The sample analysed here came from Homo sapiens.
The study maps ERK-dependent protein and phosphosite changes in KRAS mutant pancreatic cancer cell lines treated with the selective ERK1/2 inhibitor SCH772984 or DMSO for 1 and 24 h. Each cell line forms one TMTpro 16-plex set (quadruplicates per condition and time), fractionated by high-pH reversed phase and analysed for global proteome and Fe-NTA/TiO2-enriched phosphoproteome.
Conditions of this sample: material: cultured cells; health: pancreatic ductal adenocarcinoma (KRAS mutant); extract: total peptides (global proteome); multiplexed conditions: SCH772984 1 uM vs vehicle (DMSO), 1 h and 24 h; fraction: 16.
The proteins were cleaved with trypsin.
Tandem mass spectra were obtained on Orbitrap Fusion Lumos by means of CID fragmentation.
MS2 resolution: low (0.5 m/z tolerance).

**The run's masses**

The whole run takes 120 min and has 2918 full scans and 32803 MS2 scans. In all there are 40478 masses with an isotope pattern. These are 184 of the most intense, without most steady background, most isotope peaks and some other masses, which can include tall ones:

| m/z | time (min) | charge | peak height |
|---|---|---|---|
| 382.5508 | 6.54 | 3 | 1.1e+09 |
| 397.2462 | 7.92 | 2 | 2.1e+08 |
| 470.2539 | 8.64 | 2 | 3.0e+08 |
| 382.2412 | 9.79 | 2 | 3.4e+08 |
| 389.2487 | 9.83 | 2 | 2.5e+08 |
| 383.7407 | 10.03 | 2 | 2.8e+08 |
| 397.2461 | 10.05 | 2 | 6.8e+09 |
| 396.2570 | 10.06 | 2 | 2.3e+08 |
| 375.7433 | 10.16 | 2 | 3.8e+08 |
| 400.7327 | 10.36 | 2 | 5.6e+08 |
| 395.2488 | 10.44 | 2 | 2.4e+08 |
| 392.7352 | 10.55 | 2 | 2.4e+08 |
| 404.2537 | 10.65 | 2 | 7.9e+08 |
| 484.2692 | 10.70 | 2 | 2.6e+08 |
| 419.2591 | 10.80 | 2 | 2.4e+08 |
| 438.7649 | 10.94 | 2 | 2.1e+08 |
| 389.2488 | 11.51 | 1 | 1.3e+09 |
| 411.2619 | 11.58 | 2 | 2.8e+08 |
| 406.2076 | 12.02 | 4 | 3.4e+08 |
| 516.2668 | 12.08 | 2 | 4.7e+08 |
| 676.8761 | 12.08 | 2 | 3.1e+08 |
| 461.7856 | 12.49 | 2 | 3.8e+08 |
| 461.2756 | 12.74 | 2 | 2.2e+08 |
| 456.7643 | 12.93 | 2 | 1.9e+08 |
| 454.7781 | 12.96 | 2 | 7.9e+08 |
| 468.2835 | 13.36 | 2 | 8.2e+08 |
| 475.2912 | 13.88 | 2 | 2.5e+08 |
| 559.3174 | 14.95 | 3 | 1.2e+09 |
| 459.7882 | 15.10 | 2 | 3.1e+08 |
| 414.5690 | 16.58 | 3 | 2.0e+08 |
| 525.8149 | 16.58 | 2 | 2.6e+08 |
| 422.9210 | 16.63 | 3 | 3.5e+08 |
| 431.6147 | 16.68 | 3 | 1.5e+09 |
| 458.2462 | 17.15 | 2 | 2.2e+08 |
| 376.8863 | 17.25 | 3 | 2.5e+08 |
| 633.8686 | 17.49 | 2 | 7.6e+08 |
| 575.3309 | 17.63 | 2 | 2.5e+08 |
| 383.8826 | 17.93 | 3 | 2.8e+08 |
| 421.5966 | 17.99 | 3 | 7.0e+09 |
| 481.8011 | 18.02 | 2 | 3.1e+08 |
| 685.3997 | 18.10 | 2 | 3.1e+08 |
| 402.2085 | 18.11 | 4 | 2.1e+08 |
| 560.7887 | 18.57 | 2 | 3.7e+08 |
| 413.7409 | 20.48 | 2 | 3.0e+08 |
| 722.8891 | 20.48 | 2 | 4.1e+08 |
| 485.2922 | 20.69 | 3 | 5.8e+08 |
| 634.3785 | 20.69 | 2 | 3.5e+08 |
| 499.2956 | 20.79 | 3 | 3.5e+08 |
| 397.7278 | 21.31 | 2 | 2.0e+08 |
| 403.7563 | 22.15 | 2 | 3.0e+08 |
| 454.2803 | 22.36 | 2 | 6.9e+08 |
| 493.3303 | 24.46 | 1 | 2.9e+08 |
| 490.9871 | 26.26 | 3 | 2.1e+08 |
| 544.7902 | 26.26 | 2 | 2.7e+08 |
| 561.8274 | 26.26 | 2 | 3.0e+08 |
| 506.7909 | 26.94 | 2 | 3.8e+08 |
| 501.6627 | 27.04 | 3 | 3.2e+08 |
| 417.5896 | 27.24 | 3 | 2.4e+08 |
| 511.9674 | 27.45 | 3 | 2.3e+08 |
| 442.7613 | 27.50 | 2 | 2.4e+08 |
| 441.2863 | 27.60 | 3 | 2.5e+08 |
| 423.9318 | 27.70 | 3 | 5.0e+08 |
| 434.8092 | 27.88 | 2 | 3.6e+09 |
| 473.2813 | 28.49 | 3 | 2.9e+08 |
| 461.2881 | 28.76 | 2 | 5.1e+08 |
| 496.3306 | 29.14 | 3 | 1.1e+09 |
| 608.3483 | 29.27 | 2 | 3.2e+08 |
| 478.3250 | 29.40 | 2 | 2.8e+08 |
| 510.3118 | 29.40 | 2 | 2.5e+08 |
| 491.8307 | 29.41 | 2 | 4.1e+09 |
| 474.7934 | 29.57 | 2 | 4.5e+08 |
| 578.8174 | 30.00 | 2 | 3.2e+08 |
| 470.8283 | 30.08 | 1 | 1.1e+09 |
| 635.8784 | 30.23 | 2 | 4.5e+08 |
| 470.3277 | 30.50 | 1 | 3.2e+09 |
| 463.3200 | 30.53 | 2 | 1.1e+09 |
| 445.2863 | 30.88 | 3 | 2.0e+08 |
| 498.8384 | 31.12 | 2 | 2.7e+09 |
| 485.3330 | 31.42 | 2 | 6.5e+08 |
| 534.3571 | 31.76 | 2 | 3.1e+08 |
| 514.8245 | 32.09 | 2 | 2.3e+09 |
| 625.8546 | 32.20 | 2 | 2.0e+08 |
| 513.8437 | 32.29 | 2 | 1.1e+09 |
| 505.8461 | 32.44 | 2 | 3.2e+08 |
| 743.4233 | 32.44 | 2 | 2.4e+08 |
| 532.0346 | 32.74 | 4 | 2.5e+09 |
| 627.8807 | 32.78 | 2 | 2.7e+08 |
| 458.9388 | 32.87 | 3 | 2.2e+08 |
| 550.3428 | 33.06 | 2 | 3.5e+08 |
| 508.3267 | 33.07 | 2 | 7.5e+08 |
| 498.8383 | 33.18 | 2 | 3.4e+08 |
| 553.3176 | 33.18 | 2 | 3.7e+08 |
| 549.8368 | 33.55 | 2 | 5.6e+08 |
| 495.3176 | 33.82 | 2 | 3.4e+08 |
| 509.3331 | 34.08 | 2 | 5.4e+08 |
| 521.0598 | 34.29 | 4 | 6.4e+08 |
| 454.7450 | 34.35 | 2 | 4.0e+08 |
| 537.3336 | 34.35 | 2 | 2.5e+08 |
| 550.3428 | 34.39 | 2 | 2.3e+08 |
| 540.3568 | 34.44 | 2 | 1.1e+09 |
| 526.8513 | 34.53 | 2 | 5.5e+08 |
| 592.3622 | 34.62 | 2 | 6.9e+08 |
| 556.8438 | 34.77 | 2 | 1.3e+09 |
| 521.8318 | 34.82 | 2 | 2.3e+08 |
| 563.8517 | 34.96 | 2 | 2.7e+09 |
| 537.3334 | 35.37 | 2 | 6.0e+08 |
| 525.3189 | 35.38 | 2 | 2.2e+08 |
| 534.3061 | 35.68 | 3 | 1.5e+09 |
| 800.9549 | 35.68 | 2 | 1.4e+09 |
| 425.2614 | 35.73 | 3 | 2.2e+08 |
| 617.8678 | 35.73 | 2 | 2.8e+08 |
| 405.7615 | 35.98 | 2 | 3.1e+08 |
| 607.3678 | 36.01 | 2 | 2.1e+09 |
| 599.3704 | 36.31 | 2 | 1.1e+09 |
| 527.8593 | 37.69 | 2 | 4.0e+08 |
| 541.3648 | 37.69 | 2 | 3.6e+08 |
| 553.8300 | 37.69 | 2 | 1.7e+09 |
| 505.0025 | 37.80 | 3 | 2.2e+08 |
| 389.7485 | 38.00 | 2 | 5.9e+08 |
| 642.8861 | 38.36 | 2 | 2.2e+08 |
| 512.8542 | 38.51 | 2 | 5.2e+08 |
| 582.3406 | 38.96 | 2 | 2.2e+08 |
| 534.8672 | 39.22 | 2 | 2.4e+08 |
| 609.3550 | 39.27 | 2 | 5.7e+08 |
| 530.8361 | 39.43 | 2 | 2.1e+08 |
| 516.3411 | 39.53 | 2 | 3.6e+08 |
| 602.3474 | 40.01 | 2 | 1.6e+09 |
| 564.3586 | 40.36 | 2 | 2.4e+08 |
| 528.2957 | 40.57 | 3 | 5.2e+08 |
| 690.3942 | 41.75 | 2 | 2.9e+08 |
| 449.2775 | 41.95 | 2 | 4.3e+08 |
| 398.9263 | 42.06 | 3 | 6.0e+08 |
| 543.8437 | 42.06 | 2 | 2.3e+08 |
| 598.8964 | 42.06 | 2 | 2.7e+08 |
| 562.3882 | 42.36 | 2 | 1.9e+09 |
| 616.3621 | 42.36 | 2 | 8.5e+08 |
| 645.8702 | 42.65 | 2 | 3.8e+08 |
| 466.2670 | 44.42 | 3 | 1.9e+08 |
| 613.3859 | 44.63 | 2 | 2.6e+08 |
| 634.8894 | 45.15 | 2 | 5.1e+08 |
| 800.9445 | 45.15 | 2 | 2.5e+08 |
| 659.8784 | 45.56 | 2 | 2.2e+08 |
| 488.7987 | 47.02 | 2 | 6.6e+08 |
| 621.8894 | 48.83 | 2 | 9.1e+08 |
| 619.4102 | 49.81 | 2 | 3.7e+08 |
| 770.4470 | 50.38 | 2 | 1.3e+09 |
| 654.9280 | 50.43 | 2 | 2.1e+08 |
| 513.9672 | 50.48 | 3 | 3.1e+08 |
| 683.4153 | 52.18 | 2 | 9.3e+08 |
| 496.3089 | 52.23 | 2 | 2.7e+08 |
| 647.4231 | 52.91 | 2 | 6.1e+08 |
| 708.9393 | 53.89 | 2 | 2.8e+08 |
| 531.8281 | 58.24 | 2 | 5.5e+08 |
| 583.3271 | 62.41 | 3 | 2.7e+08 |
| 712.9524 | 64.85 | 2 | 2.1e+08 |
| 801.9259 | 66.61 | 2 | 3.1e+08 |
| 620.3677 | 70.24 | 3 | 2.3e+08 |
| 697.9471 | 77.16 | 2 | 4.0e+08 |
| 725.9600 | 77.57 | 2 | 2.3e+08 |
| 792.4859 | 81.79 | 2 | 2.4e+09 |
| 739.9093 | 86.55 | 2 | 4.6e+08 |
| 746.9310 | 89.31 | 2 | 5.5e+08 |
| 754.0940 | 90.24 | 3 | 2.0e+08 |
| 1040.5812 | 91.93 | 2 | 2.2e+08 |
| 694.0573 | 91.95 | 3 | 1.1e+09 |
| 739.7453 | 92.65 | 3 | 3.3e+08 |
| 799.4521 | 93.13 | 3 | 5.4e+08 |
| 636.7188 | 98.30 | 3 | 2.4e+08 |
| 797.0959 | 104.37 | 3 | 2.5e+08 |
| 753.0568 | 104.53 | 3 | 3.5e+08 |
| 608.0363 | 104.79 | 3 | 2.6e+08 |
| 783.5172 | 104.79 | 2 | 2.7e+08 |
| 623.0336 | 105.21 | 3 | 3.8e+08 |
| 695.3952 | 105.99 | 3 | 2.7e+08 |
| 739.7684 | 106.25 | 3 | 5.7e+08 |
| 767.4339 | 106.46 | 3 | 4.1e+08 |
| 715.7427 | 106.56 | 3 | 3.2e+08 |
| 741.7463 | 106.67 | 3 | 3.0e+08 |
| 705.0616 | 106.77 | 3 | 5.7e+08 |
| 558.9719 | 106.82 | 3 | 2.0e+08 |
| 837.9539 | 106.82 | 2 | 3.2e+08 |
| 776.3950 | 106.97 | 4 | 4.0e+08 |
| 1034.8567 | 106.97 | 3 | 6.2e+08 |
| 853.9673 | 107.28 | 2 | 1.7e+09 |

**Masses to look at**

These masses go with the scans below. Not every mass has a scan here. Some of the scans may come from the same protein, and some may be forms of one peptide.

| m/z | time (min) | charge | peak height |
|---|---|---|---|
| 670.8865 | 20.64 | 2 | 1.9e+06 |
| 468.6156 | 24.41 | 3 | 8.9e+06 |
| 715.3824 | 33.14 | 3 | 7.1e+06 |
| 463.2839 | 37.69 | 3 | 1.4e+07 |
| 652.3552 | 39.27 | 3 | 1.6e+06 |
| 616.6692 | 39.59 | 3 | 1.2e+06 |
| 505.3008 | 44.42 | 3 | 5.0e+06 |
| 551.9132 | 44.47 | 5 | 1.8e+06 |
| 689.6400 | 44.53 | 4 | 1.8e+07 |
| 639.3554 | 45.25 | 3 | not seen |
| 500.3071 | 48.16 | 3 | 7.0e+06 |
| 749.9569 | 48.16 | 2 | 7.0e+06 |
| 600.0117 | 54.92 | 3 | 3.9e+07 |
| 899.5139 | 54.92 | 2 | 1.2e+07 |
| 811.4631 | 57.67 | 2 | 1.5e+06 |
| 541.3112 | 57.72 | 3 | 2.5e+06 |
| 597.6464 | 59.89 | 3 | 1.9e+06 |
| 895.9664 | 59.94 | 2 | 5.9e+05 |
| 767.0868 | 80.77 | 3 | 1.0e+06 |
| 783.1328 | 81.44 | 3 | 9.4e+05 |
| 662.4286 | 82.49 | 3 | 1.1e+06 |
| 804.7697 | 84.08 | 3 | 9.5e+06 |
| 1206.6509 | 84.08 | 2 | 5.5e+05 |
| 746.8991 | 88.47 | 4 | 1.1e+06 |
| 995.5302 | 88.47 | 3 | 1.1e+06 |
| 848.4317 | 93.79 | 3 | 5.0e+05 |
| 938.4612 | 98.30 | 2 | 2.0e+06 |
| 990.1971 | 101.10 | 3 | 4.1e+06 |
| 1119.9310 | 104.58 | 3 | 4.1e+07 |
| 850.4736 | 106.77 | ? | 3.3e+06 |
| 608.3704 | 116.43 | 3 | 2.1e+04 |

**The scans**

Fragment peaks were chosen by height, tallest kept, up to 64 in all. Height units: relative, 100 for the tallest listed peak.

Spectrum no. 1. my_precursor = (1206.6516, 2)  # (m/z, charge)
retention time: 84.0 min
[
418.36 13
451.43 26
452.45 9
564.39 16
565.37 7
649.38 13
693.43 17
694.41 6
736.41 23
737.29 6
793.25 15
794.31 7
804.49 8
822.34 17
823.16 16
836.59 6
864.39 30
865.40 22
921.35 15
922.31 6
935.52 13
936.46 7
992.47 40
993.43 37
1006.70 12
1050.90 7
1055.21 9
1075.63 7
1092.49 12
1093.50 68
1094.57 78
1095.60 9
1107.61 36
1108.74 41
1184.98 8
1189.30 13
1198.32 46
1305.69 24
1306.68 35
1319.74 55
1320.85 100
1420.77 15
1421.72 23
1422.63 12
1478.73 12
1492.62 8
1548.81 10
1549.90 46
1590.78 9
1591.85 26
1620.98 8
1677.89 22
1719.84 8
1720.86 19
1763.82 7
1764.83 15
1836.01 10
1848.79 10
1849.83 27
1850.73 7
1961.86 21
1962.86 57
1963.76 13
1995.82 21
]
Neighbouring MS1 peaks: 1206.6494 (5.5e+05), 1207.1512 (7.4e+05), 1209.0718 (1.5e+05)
Fragment ions:
451.43  y1
564.39  y2
693.43  y3
822.34  y4
935.52  y5
1006.70  y6
1107.61  y7
1319.74  y9
1420.77  y10
1548.81  y12
1763.82  y15
418.36  b1
649.38  b3
736.41  b4
793.25  b5
864.39  b6
921.35  b7
992.47  b8
1093.50  b9
1305.69  b11
1590.78  b14
1719.84  b15
1848.79  b16
1961.86  b17
804.49  y4-H2O
1075.63  b9-H2O
836.59  a6
452.45  y1 iso1
565.37  y2 iso1
694.41  y3 iso1
737.29  b4 iso1
794.31  b5 iso1
922.31  b7 iso1
936.46  y5 iso1
Top candidate: [TMTpro]-LC[Carbamidomethyl]ASGAGATPDTAIEEIK[TMTpro]
Estimated confidence: 99%
Alternatives: none close

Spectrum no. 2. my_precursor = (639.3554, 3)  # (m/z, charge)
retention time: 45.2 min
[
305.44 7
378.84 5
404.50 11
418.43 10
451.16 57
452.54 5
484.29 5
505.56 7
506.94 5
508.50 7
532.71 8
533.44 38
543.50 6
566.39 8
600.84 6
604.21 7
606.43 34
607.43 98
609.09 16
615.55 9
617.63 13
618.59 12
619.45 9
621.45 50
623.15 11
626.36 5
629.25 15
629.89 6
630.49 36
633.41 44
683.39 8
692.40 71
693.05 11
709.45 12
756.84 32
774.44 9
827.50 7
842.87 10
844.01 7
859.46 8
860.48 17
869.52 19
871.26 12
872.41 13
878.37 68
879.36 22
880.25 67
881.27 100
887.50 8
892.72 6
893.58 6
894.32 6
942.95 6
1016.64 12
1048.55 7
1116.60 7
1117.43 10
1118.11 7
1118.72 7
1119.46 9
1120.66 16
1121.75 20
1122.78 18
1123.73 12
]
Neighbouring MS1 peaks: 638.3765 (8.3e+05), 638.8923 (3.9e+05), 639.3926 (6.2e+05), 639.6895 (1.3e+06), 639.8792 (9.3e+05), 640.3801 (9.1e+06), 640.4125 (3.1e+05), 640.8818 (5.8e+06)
Fragment ions:
629.25  y6
451.16  y9^2
615.55  y12^2
692.40  y14^2
756.84  y15^2
404.50  b1
533.44  b2
630.49  b3
774.44  b5
887.50  b6
1016.64  b7
842.87  b14^2
709.45  y7-NH3
869.52  b6-H2O
543.50  b8-H2O^2
633.41  prec-H2O^3
Top candidate: [TMTpro]-VEPGSLESSPGLGR[Methyl]GR
Estimated confidence: 80%
Alternatives: none of these (20%)

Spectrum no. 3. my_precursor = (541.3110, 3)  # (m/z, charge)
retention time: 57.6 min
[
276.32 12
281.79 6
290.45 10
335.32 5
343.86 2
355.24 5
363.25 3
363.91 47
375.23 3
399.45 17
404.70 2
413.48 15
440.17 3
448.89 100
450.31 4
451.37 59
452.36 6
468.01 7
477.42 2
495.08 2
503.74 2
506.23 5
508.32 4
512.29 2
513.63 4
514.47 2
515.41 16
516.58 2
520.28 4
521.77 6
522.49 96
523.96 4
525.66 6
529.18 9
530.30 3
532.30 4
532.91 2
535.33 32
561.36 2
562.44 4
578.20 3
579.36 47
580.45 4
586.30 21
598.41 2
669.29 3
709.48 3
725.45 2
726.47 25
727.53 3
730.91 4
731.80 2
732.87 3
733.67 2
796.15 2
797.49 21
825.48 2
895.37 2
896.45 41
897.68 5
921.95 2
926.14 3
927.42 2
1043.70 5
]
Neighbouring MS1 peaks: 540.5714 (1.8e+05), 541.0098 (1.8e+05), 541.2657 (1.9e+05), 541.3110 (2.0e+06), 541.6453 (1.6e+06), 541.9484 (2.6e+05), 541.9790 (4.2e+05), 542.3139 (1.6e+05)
Fragment ions:
451.37  y1
579.36  y2
290.45  y2^2
726.47  y3
363.91  y3^2
825.48  y4
413.48  y4^2
477.42  y5^2
506.23  b2
669.29  b3
797.49  b4
399.45  b4^2
896.45  b5
448.89  b5^2
1043.70  b6
522.49  b6^2
586.30  b7^2
561.36  y2-H2O
709.48  y3-NH3
535.33  prec-H2O^3
452.36  y1 iso1
580.45  y2 iso1
727.53  y3 iso1
Top candidate: [TMTpro]-SNYQVFQK[TMTpro]
Estimated confidence: 99%
Alternatives: none close

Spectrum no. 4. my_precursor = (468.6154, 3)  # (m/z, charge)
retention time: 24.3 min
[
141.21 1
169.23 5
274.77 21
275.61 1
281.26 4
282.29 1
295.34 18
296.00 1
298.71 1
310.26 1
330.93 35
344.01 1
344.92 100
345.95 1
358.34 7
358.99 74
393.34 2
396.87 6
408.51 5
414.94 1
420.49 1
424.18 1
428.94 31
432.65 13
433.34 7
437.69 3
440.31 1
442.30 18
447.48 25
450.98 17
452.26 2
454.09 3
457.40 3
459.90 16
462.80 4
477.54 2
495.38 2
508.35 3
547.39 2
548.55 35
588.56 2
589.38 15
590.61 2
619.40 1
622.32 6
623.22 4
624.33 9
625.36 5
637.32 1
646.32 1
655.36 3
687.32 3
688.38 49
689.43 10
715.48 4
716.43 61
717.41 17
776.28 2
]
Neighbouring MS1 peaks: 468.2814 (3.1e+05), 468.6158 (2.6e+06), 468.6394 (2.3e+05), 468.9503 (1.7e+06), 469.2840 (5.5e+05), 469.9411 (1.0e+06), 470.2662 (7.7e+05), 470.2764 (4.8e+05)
Fragment ions:
548.55  y2
274.77  y2^2
716.43  y4
358.99  y4^2
408.51  y5^2
452.26  b1
589.38  b2
295.34  b2^2
688.38  b3
344.92  b3^2
428.94  b5^2
433.34  y1-H2O
462.80  prec-H2O^3
689.43  b3 iso1
717.41  y4 iso1
Top candidate: [TMTpro]-M[Oxidation]HVPAPK[TMTpro]
Estimated confidence: 99%
Alternatives: none close

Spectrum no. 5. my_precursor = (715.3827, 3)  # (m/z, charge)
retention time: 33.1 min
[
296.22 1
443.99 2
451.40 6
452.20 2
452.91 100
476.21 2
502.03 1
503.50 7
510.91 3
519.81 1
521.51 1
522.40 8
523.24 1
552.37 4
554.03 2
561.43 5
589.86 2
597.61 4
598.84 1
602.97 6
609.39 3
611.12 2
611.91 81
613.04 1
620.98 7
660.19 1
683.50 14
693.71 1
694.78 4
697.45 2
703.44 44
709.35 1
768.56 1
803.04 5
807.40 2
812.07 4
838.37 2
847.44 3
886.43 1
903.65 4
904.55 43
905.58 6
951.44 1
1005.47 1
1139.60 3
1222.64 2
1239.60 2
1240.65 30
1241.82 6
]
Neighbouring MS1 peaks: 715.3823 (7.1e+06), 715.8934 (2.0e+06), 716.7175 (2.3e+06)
Fragment ions:
451.40  y1
522.40  y2
609.39  y3
807.40  y5
904.55  y6
452.91  y6^2
503.50  y7^2
597.61  y9^2
1139.60  b9
1240.65  b10
620.98  b10^2
812.07  b14^2
847.44  b15^2
510.91  b8-H2O^2
561.43  b9-H2O^2
1222.64  b10-H2O
611.91  b10-H2O^2
803.04  b14-H2O^2
452.20  y1 iso1
523.24  y2 iso1
905.58  y6 iso1
1241.82  b10 iso1
Top candidate: [TMTpro]-SATDGNTSTTPPTSAK[TMTpro]
Estimated confidence: 99%
Alternatives: none close

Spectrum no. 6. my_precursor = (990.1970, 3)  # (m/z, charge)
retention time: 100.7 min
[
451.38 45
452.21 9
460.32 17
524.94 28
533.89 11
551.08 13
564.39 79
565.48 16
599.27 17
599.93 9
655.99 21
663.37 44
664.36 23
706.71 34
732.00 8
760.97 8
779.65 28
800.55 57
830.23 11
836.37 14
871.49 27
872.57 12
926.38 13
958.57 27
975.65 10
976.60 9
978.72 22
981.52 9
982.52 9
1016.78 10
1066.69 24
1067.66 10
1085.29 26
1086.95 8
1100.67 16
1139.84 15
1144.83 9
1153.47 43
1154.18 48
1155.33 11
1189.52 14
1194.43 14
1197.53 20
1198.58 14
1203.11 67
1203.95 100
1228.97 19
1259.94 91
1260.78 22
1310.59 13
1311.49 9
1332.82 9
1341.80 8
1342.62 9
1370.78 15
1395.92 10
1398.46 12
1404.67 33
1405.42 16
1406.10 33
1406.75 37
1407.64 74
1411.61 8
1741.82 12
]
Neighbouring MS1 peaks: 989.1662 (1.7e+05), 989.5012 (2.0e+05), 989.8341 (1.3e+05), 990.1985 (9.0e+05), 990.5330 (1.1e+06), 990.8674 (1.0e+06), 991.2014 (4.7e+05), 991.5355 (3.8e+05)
Fragment ions:
451.38  y1
564.39  y2
663.37  y3
800.55  y4
871.49  y5
1100.67  y7
551.08  y7^2
1341.80  y9
779.65  y11^2
830.23  y12^2
1016.78  y15^2
836.37  b5
533.89  b7^2
1197.53  b8
1310.59  b9
655.99  b9^2
1411.61  b10
706.71  b10^2
1085.29  b17^2
1203.11  b19^2
1259.94  b20^2
981.52  y6-H2O
1153.47  b18^2 or y18^2
452.21  y1 iso1
565.48  y2 iso1
872.57  y5 iso1
1198.58  b8 iso1
1311.49  b9 iso1
Top candidate: [TMTpro]-TEETATEMLTSELQTQAHVIK[TMTpro]
Estimated confidence: 99%
Alternatives: none close

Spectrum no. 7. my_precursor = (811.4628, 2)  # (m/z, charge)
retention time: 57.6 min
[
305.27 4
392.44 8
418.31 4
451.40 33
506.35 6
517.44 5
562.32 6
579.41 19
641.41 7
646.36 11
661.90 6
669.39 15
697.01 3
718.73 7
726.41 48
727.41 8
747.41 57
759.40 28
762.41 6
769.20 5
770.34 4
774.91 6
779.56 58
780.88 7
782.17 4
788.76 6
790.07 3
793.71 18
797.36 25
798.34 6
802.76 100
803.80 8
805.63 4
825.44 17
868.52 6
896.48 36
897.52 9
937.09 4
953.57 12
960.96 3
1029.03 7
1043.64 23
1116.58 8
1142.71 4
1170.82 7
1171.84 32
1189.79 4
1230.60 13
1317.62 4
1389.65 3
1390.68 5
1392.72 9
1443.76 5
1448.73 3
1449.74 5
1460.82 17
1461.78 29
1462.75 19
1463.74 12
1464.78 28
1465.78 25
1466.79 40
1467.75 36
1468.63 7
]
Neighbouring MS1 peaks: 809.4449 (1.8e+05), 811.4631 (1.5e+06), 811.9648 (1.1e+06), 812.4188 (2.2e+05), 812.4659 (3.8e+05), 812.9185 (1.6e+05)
The same neutral mass as scan 3, in a different charge state and at about the same time. The peaks in common include that scan's b3, b4, b5, b6, y1, y2, y3 and y4.
Fragment ions:
451.40  y1
579.41  y2
726.41  y3
825.44  y4
953.57  y5
1116.58  y6
1230.60  y7
506.35  b2
669.39  b3
797.36  b4
896.48  b5
1043.64  b6
562.32  y2-NH3
641.41  a3
868.52  a5
802.76  prec-H2O^2
727.41  y3 iso1
798.34  b4 iso1
897.52  b5 iso1
Top candidate: [TMTpro]-SNYQVFQK[TMTpro]
Estimated confidence: 99%
Alternatives: none close

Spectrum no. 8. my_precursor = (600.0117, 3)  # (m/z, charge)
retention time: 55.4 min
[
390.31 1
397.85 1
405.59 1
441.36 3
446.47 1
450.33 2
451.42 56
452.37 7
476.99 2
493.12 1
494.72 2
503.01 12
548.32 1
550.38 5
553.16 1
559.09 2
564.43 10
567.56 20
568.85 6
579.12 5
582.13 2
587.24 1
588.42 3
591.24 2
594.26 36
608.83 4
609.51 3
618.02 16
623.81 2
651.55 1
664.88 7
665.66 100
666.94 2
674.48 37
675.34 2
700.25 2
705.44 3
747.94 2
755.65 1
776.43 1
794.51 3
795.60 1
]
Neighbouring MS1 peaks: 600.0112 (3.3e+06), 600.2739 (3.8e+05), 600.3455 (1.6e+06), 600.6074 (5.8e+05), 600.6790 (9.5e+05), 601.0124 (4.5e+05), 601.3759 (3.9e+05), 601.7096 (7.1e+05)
Fragment ions:
451.42  y1
564.43  y2
665.66  y3
794.51  y4
503.01  b7^2
567.56  b8^2
618.02  b9^2
674.48  b10^2
594.26  prec-H2O^3
452.37  y1 iso1
795.60  y4 iso1
Top candidate: [TMTpro]-SAGQENLETLK[TMTpro]
Estimated confidence: 90%
Alternatives: none close

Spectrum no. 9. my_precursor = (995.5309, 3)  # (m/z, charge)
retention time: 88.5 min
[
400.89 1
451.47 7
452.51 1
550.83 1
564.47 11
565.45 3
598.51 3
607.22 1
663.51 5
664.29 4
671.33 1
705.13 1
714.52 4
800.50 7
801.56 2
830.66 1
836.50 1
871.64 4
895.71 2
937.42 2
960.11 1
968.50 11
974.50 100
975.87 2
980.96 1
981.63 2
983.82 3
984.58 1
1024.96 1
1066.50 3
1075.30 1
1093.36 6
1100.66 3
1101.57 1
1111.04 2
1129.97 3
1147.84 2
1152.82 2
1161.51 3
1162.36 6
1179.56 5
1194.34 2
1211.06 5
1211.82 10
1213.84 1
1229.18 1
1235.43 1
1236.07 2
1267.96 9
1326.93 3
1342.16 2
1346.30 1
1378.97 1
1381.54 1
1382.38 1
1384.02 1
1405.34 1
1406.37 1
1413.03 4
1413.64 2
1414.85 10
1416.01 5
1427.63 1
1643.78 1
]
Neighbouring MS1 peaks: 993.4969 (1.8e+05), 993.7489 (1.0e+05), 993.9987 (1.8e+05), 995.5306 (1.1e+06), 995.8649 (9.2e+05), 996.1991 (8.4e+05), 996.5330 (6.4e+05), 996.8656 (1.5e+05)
Compared with scan 6, this peptide measures about 16.00 Da heavier. Shared peaks include that scan's y1, y2, y3, y4, y5 and y7. Moved by the same mass, divided by the ion's charge: scan 6's b10^2 to 714.52, b17^2 to 1093.36, b19^2 to 1211.06, b20^2 to 1267.96.
Fragment ions:
451.47  y1
564.47  y2
663.51  y3
800.50  y4
871.64  y5
1100.66  y7
1066.50  b7
714.52  b10^2
1093.36  b17^2
1211.06  b19^2
1267.96  b20^2
452.51  y1 iso1
565.45  y2 iso1
801.56  y4 iso1
1101.57  y7 iso1
Top candidate: [TMTpro]-TEETATEM[Oxidation]LTSELQTQAHVIK[TMTpro]
Estimated confidence: 99%
Alternatives: none close

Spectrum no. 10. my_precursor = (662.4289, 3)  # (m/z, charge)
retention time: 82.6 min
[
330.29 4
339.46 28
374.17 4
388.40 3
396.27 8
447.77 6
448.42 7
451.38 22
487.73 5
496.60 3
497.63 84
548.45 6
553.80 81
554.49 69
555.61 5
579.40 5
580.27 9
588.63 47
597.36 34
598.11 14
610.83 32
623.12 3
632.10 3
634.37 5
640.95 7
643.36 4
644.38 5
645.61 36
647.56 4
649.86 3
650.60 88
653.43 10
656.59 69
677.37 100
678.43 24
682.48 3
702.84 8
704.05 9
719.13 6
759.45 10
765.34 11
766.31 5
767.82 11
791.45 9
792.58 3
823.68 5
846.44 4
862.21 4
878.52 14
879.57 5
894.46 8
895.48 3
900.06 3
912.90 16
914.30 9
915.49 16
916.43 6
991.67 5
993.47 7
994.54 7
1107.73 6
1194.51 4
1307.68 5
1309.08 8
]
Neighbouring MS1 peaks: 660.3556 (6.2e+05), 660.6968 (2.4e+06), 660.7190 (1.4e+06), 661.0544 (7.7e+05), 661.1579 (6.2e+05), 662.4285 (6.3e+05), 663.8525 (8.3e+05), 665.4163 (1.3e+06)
Fragment ions:
451.38  y1
579.40  y2
765.34  y3
878.52  y4
991.67  y5
448.42  b3^2
497.63  b4^2
1107.73  b5
554.49  b5^2
610.83  b6^2
704.05  b7^2
767.82  b8^2
759.45  b8-NH3^2 or b8-H2O^2
656.59  prec-H2O^3
766.31  y3 iso1
879.57  y4 iso1
Top candidate: [TMTpro]-K[TMTpro]GTVLIWQK[TMTpro]
Estimated confidence: 99%
Alternatives: none close

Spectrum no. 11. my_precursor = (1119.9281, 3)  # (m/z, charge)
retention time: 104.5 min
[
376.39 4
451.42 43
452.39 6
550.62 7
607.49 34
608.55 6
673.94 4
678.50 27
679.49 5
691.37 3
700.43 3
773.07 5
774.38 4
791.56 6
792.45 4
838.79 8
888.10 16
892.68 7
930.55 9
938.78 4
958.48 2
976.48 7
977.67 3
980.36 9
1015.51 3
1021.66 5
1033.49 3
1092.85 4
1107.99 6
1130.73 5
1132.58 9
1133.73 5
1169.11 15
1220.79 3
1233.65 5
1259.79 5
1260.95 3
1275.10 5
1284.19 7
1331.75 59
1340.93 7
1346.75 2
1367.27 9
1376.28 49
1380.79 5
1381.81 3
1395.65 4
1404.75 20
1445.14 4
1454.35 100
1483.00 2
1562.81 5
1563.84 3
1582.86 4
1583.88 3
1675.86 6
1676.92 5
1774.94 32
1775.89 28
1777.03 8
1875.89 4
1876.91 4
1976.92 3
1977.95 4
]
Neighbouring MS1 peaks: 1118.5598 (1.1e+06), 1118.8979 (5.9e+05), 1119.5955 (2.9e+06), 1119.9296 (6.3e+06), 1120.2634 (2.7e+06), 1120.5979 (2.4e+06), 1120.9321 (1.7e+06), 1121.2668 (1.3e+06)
Fragment ions:
451.42  y1
607.49  y3
678.50  y4
791.56  y5
892.68  y6
1021.66  y7
1092.85  y8
691.37  y10^2
376.39  b1
700.43  b4
930.55  b6
1130.73  b8
1259.79  b9
1346.75  b10
1562.81  b12
1675.86  b13
1774.94  b14
888.10  b14^2
938.78  b15^2
1169.11  b19^2
1233.65  b20^2
1284.19  b21^2
1340.93  b22^2
1376.28  b23^2
1404.75  b24^2
1454.35  b25^2
980.36  b16-H2O^2
1331.75  b22-H2O^2
1367.27  b23-H2O^2
452.39  y1 iso1
608.55  y3 iso1
679.49  y4 iso1
1260.95  b9 iso1
1563.84  b12 iso1
1676.92  b13 iso1
1775.89  b14 iso1
Top candidate: [TMTpro]-APQVTESIESSELVTTC[Carbamidomethyl]Q[Deamidated]AETLAGVK[TMTpro]
Estimated confidence: 80%
Alternatives: none of these (20%)

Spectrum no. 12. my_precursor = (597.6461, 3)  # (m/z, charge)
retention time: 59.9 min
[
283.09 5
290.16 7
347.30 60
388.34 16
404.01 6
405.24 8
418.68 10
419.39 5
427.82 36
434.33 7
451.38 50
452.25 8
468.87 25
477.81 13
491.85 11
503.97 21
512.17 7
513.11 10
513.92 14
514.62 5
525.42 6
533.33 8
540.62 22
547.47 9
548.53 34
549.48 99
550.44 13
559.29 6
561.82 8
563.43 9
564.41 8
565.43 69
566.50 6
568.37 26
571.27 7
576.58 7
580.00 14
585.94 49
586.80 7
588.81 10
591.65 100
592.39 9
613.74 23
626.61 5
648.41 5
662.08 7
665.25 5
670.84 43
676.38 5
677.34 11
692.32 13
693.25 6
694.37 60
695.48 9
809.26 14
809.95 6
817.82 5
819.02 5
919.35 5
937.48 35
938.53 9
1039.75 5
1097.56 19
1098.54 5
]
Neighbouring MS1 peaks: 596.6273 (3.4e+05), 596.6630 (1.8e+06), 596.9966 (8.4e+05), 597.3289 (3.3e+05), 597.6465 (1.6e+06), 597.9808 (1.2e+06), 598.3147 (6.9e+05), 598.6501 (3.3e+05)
Fragment ions:
451.38  y1
565.43  y2
427.82  y4^2
491.85  y5^2
405.24  b4^2
937.48  b5
670.84  b8^2
677.34  y3-NH3
418.68  y4-H2O^2
547.47  b2 or y2-H2O
549.48  y6^2 or b6^2
613.74  b7^2 or y7-H2O^2
694.37  y3 or b3
1097.56  y6 or b6
591.65  prec-H2O^3
452.25  y1 iso1
566.50  y2 iso1
938.53  b5 iso1
Top candidate: [TMTpro]-ELFDQC[Carbamidomethyl]ENK[TMTpro]
Estimated confidence: 99%
Alternatives: none close

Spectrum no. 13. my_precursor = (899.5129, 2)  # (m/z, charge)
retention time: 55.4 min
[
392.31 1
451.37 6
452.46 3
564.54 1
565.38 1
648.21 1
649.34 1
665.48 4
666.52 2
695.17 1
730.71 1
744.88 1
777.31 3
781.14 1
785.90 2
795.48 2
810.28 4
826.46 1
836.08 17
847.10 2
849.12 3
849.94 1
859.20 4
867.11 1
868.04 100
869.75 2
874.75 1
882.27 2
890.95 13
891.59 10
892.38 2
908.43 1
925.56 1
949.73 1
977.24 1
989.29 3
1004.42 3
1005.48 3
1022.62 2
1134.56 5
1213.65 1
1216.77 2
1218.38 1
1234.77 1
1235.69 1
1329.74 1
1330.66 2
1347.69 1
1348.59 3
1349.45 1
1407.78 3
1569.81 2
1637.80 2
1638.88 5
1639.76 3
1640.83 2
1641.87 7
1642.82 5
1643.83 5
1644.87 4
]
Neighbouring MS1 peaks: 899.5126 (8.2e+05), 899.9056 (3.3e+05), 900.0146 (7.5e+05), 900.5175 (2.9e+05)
Fragment ions:
451.37  y1
665.48  y3
777.31  b5
891.59  b6
1004.42  b7
1330.66  b10-NH3
666.52  y3 iso1
Top candidate: [TMTpro]-SAGQENLETLK[TMTpro]
Estimated confidence: 90%
Alternatives: none close

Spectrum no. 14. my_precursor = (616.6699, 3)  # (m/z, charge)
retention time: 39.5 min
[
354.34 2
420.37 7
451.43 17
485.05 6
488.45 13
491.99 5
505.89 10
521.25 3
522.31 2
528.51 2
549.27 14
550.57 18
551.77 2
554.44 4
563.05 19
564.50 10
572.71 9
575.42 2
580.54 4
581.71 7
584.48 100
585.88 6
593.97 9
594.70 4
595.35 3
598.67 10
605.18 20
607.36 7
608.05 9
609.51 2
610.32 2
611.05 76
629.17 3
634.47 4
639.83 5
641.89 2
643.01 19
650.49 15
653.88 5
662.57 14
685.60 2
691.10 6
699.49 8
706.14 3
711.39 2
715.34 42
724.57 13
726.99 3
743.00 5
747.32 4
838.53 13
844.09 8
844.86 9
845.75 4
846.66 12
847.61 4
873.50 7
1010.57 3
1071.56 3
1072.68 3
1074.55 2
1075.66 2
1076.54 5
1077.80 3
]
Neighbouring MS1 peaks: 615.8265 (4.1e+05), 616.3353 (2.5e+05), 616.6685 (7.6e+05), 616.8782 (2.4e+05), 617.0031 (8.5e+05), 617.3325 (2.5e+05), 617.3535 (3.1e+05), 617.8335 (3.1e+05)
Fragment ions:
451.43  y1
564.50  y2
724.57  y3
838.53  y4
488.45  y5^2
593.97  y7^2
650.49  y8^2
715.34  y9^2
420.37  b1
549.27  b2
662.57  b3
873.50  b5
1010.57  b6
505.89  b6^2
563.05  b7^2
643.01  b8^2
699.49  b9^2
611.05  prec-H2O^3
Top candidate: [TMTpro]-DELPNHNC[Carbamidomethyl]IK[TMTpro]
Estimated confidence: 99%
Alternatives: none close

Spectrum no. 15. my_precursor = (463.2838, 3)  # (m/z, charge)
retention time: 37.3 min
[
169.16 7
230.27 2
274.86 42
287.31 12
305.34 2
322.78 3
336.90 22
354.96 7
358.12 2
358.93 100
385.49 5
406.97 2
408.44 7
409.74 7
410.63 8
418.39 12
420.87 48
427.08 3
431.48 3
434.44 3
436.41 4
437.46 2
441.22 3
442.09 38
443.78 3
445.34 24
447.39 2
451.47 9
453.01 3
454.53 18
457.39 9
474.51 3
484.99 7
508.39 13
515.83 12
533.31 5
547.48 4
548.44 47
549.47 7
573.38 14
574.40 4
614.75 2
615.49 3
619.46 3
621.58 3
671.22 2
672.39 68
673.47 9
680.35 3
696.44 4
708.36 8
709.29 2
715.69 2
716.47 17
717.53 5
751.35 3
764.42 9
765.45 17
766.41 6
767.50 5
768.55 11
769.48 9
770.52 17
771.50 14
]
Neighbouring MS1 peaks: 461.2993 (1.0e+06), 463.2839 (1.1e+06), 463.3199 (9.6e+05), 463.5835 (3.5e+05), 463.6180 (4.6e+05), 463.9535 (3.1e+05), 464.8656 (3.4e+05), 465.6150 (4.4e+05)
Against scan 4, this peptide measures about 15.99 Da lighter. Shared peaks include that scan's y2, y2^2, y4 and y4^2. Shifted by that mass, divided by the ion's charge: that scan's b1 to 436.41, b2 to 573.38, b2^2 to 287.31, b3 to 672.39, b3^2 to 336.90.
Fragment ions:
451.47  y1
548.44  y2
274.86  y2^2
619.46  y3
716.47  y4
358.93  y4^2
436.41  b1
573.38  b2
287.31  b2^2
672.39  b3
336.90  b3^2
420.87  b5^2
457.39  prec-H2O^3
549.47  y2 iso1
574.40  b2 iso1
673.47  b3 iso1
717.53  y4 iso1
Top candidate: [TMTpro]-MHVPAPK[TMTpro]
Estimated confidence: 99%
Alternatives: none close

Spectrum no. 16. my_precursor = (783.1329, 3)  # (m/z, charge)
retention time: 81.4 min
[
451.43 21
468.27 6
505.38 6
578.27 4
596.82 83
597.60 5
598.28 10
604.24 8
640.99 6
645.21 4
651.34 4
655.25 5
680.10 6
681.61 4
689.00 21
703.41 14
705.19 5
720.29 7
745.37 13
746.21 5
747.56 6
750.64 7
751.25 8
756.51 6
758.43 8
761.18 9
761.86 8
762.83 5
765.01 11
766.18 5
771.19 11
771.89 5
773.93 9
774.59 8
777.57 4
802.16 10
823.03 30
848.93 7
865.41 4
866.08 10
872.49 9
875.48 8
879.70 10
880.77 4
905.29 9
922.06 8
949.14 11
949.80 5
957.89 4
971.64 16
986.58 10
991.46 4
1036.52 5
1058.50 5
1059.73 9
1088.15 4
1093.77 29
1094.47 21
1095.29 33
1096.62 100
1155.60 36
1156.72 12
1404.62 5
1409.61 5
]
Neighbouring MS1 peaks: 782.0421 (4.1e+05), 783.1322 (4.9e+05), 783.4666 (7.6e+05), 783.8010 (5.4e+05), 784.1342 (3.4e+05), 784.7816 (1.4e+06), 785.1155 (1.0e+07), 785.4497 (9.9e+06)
Fragment ions:
451.43  y1
598.28  y2
745.37  y3
971.64  y5
1058.50  y6
1155.60  y7
578.27  y7^2
823.03  y9^2
872.49  y10^2
922.06  y11^2
986.58  y12^2
505.38  b2
604.24  b3
703.41  b4
596.82  b6^2
689.00  b8^2
802.16  b10^2
875.48  b11^2
949.14  b12^2
746.21  y3 iso1
1156.72  y7 iso1
Top candidate: [TMTpro]-AEVVGK[TMTpro]PSPEFFK[TMTpro]
Estimated confidence: 99%
Alternatives: none close

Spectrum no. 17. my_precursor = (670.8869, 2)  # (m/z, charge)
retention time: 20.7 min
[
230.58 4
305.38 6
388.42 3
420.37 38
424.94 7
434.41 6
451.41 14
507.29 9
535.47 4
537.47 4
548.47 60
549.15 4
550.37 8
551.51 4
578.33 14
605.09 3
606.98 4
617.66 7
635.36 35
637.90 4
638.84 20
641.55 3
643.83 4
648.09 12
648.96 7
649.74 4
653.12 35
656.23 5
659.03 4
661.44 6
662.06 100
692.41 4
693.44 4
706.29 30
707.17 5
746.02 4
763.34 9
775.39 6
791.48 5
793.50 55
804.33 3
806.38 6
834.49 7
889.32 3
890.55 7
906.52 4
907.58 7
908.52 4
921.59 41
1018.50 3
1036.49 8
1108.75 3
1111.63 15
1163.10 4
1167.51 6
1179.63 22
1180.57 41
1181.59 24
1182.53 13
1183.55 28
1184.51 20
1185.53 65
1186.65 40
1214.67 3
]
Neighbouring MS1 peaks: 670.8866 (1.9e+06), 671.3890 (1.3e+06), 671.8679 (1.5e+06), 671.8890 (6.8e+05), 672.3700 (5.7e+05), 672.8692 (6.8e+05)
Fragment ions:
451.41  y1
548.47  y2
635.36  y3
763.34  y4
834.49  y5
921.59  y6
420.37  b1
507.29  b2
578.33  b3
706.29  b4
793.50  b5
890.55  b6
434.41  y1-NH3
775.39  b5-H2O
550.37  a3
662.06  prec-H2O^2
707.17  b4 iso1
Top candidate: [TMTpro]-DSAQSPK[TMTpro]
Estimated confidence: 99%
Alternatives: none close

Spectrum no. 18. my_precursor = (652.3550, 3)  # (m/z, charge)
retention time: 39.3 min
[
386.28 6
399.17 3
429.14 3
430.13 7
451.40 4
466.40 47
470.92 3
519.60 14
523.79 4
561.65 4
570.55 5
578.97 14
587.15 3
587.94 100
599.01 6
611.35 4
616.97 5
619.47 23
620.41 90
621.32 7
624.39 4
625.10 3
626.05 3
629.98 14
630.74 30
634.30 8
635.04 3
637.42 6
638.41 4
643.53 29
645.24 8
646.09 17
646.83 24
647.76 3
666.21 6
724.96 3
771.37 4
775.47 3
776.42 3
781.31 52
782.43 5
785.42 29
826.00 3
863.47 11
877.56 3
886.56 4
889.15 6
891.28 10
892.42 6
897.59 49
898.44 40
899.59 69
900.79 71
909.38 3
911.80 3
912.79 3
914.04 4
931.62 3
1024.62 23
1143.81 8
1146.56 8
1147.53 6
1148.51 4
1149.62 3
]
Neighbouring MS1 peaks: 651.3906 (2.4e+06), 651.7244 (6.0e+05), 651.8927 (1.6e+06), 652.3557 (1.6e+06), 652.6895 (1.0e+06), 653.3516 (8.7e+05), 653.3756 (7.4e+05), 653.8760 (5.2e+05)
Fragment ions:
386.28  y3
931.62  y5
466.40  y5^2
523.79  y6^2
587.94  y7^2
775.47  y10^2
666.21  b3
781.31  b4
909.38  b5
1024.62  b6
785.42  b8^2
891.28  b10^2
578.97  y7-H2O^2
782.43  b4 iso1
Top candidate: [TMTpro]-TMEDQDLK[TMTpro]PNR
Estimated confidence: 99%
Alternatives: none close

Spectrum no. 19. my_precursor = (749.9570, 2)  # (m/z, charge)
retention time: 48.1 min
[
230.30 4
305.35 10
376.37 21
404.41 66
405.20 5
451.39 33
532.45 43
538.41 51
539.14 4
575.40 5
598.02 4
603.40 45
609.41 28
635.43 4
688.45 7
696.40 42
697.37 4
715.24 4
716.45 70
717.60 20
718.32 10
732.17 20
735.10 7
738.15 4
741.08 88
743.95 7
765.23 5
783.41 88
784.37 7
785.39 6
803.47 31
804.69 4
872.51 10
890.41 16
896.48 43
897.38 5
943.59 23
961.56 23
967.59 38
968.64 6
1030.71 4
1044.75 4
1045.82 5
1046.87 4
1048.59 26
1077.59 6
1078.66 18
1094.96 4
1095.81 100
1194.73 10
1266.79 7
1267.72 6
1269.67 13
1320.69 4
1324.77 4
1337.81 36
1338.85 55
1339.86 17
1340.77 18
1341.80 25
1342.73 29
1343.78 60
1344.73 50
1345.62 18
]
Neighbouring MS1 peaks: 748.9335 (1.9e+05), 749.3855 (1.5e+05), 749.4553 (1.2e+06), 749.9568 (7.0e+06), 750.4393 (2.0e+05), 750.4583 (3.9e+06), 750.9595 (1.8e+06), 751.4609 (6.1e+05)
Fragment ions:
451.39  y1
538.41  y2
609.41  y3
696.40  y4
783.41  y5
896.48  y6
967.59  y7
1095.81  y8
404.41  b1
532.45  b2
603.40  b3
716.45  b4
803.47  b5
890.41  b6
961.56  b7
1048.59  b8
1077.59  y8-H2O
1078.66  y8-NH3
872.51  b6-H2O
943.59  b7-H2O
1030.71  b8-H2O
376.37  a1
575.40  a3
688.45  a4
741.08  prec-H2O^2
697.37  y4 iso1
717.60  b4 iso1
784.37  y5 iso1
897.38  y6 iso1
968.64  y7 iso1
Top candidate: [TMTpro]-VQALSSASK[TMTpro]
Estimated confidence: 99%
Alternatives: none close

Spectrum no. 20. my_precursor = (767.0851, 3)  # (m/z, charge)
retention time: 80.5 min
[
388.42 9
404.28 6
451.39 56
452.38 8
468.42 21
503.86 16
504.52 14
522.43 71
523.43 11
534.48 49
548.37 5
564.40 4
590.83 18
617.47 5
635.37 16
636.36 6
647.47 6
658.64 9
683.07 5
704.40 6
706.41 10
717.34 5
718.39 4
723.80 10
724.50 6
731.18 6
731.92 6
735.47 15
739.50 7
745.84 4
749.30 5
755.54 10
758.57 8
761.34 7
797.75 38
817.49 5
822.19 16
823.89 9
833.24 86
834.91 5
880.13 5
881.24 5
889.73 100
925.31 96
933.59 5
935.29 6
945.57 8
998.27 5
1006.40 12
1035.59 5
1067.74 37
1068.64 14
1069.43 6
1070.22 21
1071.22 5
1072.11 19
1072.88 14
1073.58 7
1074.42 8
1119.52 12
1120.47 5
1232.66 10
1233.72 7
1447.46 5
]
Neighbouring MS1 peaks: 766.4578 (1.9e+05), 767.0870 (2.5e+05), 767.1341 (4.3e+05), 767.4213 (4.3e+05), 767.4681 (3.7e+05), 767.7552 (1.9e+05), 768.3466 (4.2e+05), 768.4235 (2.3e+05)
Fragment ions:
451.39  y1
522.43  y2
635.37  y3
706.41  y4
704.40  b5
817.49  b6
945.57  b7
1074.42  b8
723.80  b12^2
797.75  b13^2
833.24  b14^2
889.73  b15^2
925.31  b16^2
617.47  y3-H2O
658.64  b11-H2O^2
823.89  b14-H2O^2
761.34  prec-H2O^3
452.38  y1 iso1
523.43  y2 iso1
636.36  y3 iso1
Top candidate: [TMTpro]-AAAGELQEDSGLM[Oxidation]ALAK[TMTpro]
Estimated confidence: 99%
Alternatives: none close

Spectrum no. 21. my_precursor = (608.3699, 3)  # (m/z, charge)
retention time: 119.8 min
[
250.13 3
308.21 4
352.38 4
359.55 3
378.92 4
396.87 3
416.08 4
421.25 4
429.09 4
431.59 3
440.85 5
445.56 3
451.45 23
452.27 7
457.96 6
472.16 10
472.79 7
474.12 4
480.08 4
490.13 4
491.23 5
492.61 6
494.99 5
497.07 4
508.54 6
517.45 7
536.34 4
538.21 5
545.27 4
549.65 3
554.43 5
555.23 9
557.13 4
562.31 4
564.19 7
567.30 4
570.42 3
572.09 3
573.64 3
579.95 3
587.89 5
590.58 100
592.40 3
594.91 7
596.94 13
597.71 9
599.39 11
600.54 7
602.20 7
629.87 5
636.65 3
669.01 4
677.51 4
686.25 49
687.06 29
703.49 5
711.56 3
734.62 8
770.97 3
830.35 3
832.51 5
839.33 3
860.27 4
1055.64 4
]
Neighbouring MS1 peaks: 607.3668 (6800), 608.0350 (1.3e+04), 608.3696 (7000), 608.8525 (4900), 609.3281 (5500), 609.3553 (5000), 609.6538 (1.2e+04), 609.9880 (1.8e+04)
Fragment ions: no ion series assigned
Top candidate: not identified

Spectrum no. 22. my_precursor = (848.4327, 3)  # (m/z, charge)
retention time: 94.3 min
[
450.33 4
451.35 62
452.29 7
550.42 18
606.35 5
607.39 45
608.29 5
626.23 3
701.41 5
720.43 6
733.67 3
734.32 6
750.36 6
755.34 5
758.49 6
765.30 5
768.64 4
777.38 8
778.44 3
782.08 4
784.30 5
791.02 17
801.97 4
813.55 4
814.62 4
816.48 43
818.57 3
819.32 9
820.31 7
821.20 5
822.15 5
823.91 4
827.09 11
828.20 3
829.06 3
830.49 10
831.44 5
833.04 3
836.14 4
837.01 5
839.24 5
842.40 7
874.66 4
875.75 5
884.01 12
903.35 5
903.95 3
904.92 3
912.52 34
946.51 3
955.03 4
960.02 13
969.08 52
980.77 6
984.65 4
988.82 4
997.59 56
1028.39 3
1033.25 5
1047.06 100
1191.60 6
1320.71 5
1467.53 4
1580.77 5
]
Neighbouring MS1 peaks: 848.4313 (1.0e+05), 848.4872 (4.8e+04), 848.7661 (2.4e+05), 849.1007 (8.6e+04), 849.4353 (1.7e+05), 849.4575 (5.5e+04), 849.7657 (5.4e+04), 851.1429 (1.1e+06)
Fragment ions:
451.35  y1
550.42  y2
607.39  y3
720.43  y4
777.38  y5
758.49  y11^2
755.34  b4
1028.39  b7
1191.60  b8
1320.71  b9
1467.53  b10
734.32  b10^2
1580.77  b11
791.02  b11^2
819.32  b12^2
884.01  b13^2
912.52  b14^2
969.08  b15^2
997.59  b16^2
1047.06  b17^2
946.51  y7-NH3
903.35  b14-H2O^2
452.29  y1 iso1
778.44  y5 iso1
Top candidate: [TMTpro]-TGYESGEYEM[Oxidation]LGEGLGVK[TMTpro]
Estimated confidence: 99%
Alternatives: none close

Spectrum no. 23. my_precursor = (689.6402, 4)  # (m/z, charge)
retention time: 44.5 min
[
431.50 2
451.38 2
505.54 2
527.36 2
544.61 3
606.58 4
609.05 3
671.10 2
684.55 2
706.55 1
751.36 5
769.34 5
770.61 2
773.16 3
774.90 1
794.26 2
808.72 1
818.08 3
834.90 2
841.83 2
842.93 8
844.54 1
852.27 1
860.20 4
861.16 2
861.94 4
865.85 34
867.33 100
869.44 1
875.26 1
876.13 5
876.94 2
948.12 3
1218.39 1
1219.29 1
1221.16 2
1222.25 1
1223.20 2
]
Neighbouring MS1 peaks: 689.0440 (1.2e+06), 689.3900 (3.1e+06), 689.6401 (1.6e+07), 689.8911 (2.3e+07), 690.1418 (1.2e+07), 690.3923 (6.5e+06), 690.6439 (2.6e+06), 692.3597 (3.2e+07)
Fragment ions:
451.38  y1
606.58  y6^2
770.61  y9^2
948.12  y12^2
751.36  y15^3
505.54  b2
431.50  b5^2
544.61  b7^2
609.05  b8^2
773.16  b11^2
769.34  b16^3
865.85  y2-H2O
842.93  b13-H2O^2
Top candidate: [TMTpro]-AEAERPEEQAEASGLK[TMTpro]K[TMTpro]
Estimated confidence: 99%
Alternatives: none close

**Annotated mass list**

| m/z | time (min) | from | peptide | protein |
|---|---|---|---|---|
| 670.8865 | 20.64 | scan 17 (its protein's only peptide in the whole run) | [TMTpro]-DSAQSPK[TMTpro] | RAB11FIP5 (rests on one peptide) |
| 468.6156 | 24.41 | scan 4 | [TMTpro]-M[Oxidation]HVPAPK[TMTpro] | BOP1 |
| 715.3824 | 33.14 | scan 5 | [TMTpro]-SATDGNTSTTPPTSAK[TMTpro] | CUL4B |
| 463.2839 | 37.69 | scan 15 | [TMTpro]-MHVPAPK[TMTpro] | BOP1 |
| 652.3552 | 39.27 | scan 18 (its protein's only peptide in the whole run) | [TMTpro]-TMEDQDLK[TMTpro]PNR | GTF2H2C (or a close relative) (rests on one peptide) |
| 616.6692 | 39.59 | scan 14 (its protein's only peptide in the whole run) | [TMTpro]-DELPNHNC[Carbamidomethyl]IK[TMTpro] | RNF41 (rests on one peptide) |
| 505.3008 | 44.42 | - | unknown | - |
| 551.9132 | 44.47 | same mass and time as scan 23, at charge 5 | [TMTpro]-AEAERPEEQAEASGLK[TMTpro]K[TMTpro] | AKAP12 |
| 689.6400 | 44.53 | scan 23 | [TMTpro]-AEAERPEEQAEASGLK[TMTpro]K[TMTpro] | AKAP12 |
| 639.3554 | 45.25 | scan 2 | [TMTpro]-VEPGSLESSPGLGR[Methyl]GR (uncertain) | LARP4B, if the peptide is right |
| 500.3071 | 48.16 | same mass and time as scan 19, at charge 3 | [TMTpro]-VQALSSASK[TMTpro] | EFHD1 |
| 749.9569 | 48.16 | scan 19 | [TMTpro]-VQALSSASK[TMTpro] | EFHD1 |
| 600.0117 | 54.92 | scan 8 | [TMTpro]-SAGQENLETLK[TMTpro] | NES |
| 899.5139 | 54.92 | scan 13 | [TMTpro]-SAGQENLETLK[TMTpro] | NES |
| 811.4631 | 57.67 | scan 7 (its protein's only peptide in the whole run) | [TMTpro]-SNYQVFQK[TMTpro] | MED27 (rests on one peptide) |
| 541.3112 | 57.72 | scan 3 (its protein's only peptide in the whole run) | [TMTpro]-SNYQVFQK[TMTpro] | MED27 (rests on one peptide) |
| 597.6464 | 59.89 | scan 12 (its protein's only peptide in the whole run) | [TMTpro]-ELFDQC[Carbamidomethyl]ENK[TMTpro] | GGA3 (rests on one peptide) |
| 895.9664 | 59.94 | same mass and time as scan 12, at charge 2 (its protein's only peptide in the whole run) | [TMTpro]-ELFDQC[Carbamidomethyl]ENK[TMTpro] | GGA3 (rests on one peptide) |
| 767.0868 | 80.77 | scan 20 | [TMTpro]-AAAGELQEDSGLM[Oxidation]ALAK[TMTpro] | EFHD1 |
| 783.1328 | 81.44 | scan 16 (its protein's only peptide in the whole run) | [TMTpro]-AEVVGK[TMTpro]PSPEFFK[TMTpro] | LHPP (rests on one peptide) |
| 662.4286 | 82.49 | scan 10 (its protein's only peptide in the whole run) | [TMTpro]-K[TMTpro]GTVLIWQK[TMTpro] | THG1L (rests on one peptide) |
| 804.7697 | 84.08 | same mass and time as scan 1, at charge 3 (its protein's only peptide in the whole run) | [TMTpro]-LC[Carbamidomethyl]ASGAGATPDTAIEEIK[TMTpro] | NUBP1 (rests on one peptide) |
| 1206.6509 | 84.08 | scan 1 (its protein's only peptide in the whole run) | [TMTpro]-LC[Carbamidomethyl]ASGAGATPDTAIEEIK[TMTpro] | NUBP1 (rests on one peptide) |
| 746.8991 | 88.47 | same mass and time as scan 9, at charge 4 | [TMTpro]-TEETATEM[Oxidation]LTSELQTQAHVIK[TMTpro] | AKAP12 |
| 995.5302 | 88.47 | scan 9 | [TMTpro]-TEETATEM[Oxidation]LTSELQTQAHVIK[TMTpro] | AKAP12 |
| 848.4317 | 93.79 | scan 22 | [TMTpro]-TGYESGEYEM[Oxidation]LGEGLGVK[TMTpro] | DCTN2 |
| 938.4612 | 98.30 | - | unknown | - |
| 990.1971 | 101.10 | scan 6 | [TMTpro]-TEETATEMLTSELQTQAHVIK[TMTpro] | AKAP12 |
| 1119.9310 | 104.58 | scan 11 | [TMTpro]-APQVTESIESSELVTTC[Carbamidomethyl]Q[Deamidated]AETLAGVK[TMTpro] (uncertain) | AKAP12, if the peptide is right |
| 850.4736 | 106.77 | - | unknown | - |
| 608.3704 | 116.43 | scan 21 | unknown | - |

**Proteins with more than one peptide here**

- Scans 6, 9 and 23: 2 peptides of A-kinase anchor protein 12 (AKAP12, Q02952). These scans cover residues 1072-1088 and 1564-1584 of its 1782 residues. Scan 11 may belong here too.
- Scans 19 and 20: 2 peptides of EF-hand domain-containing protein D1 (EFHD1, Q9BUP0). These scans cover residues 158-174 and 196-204 of its 239 residues.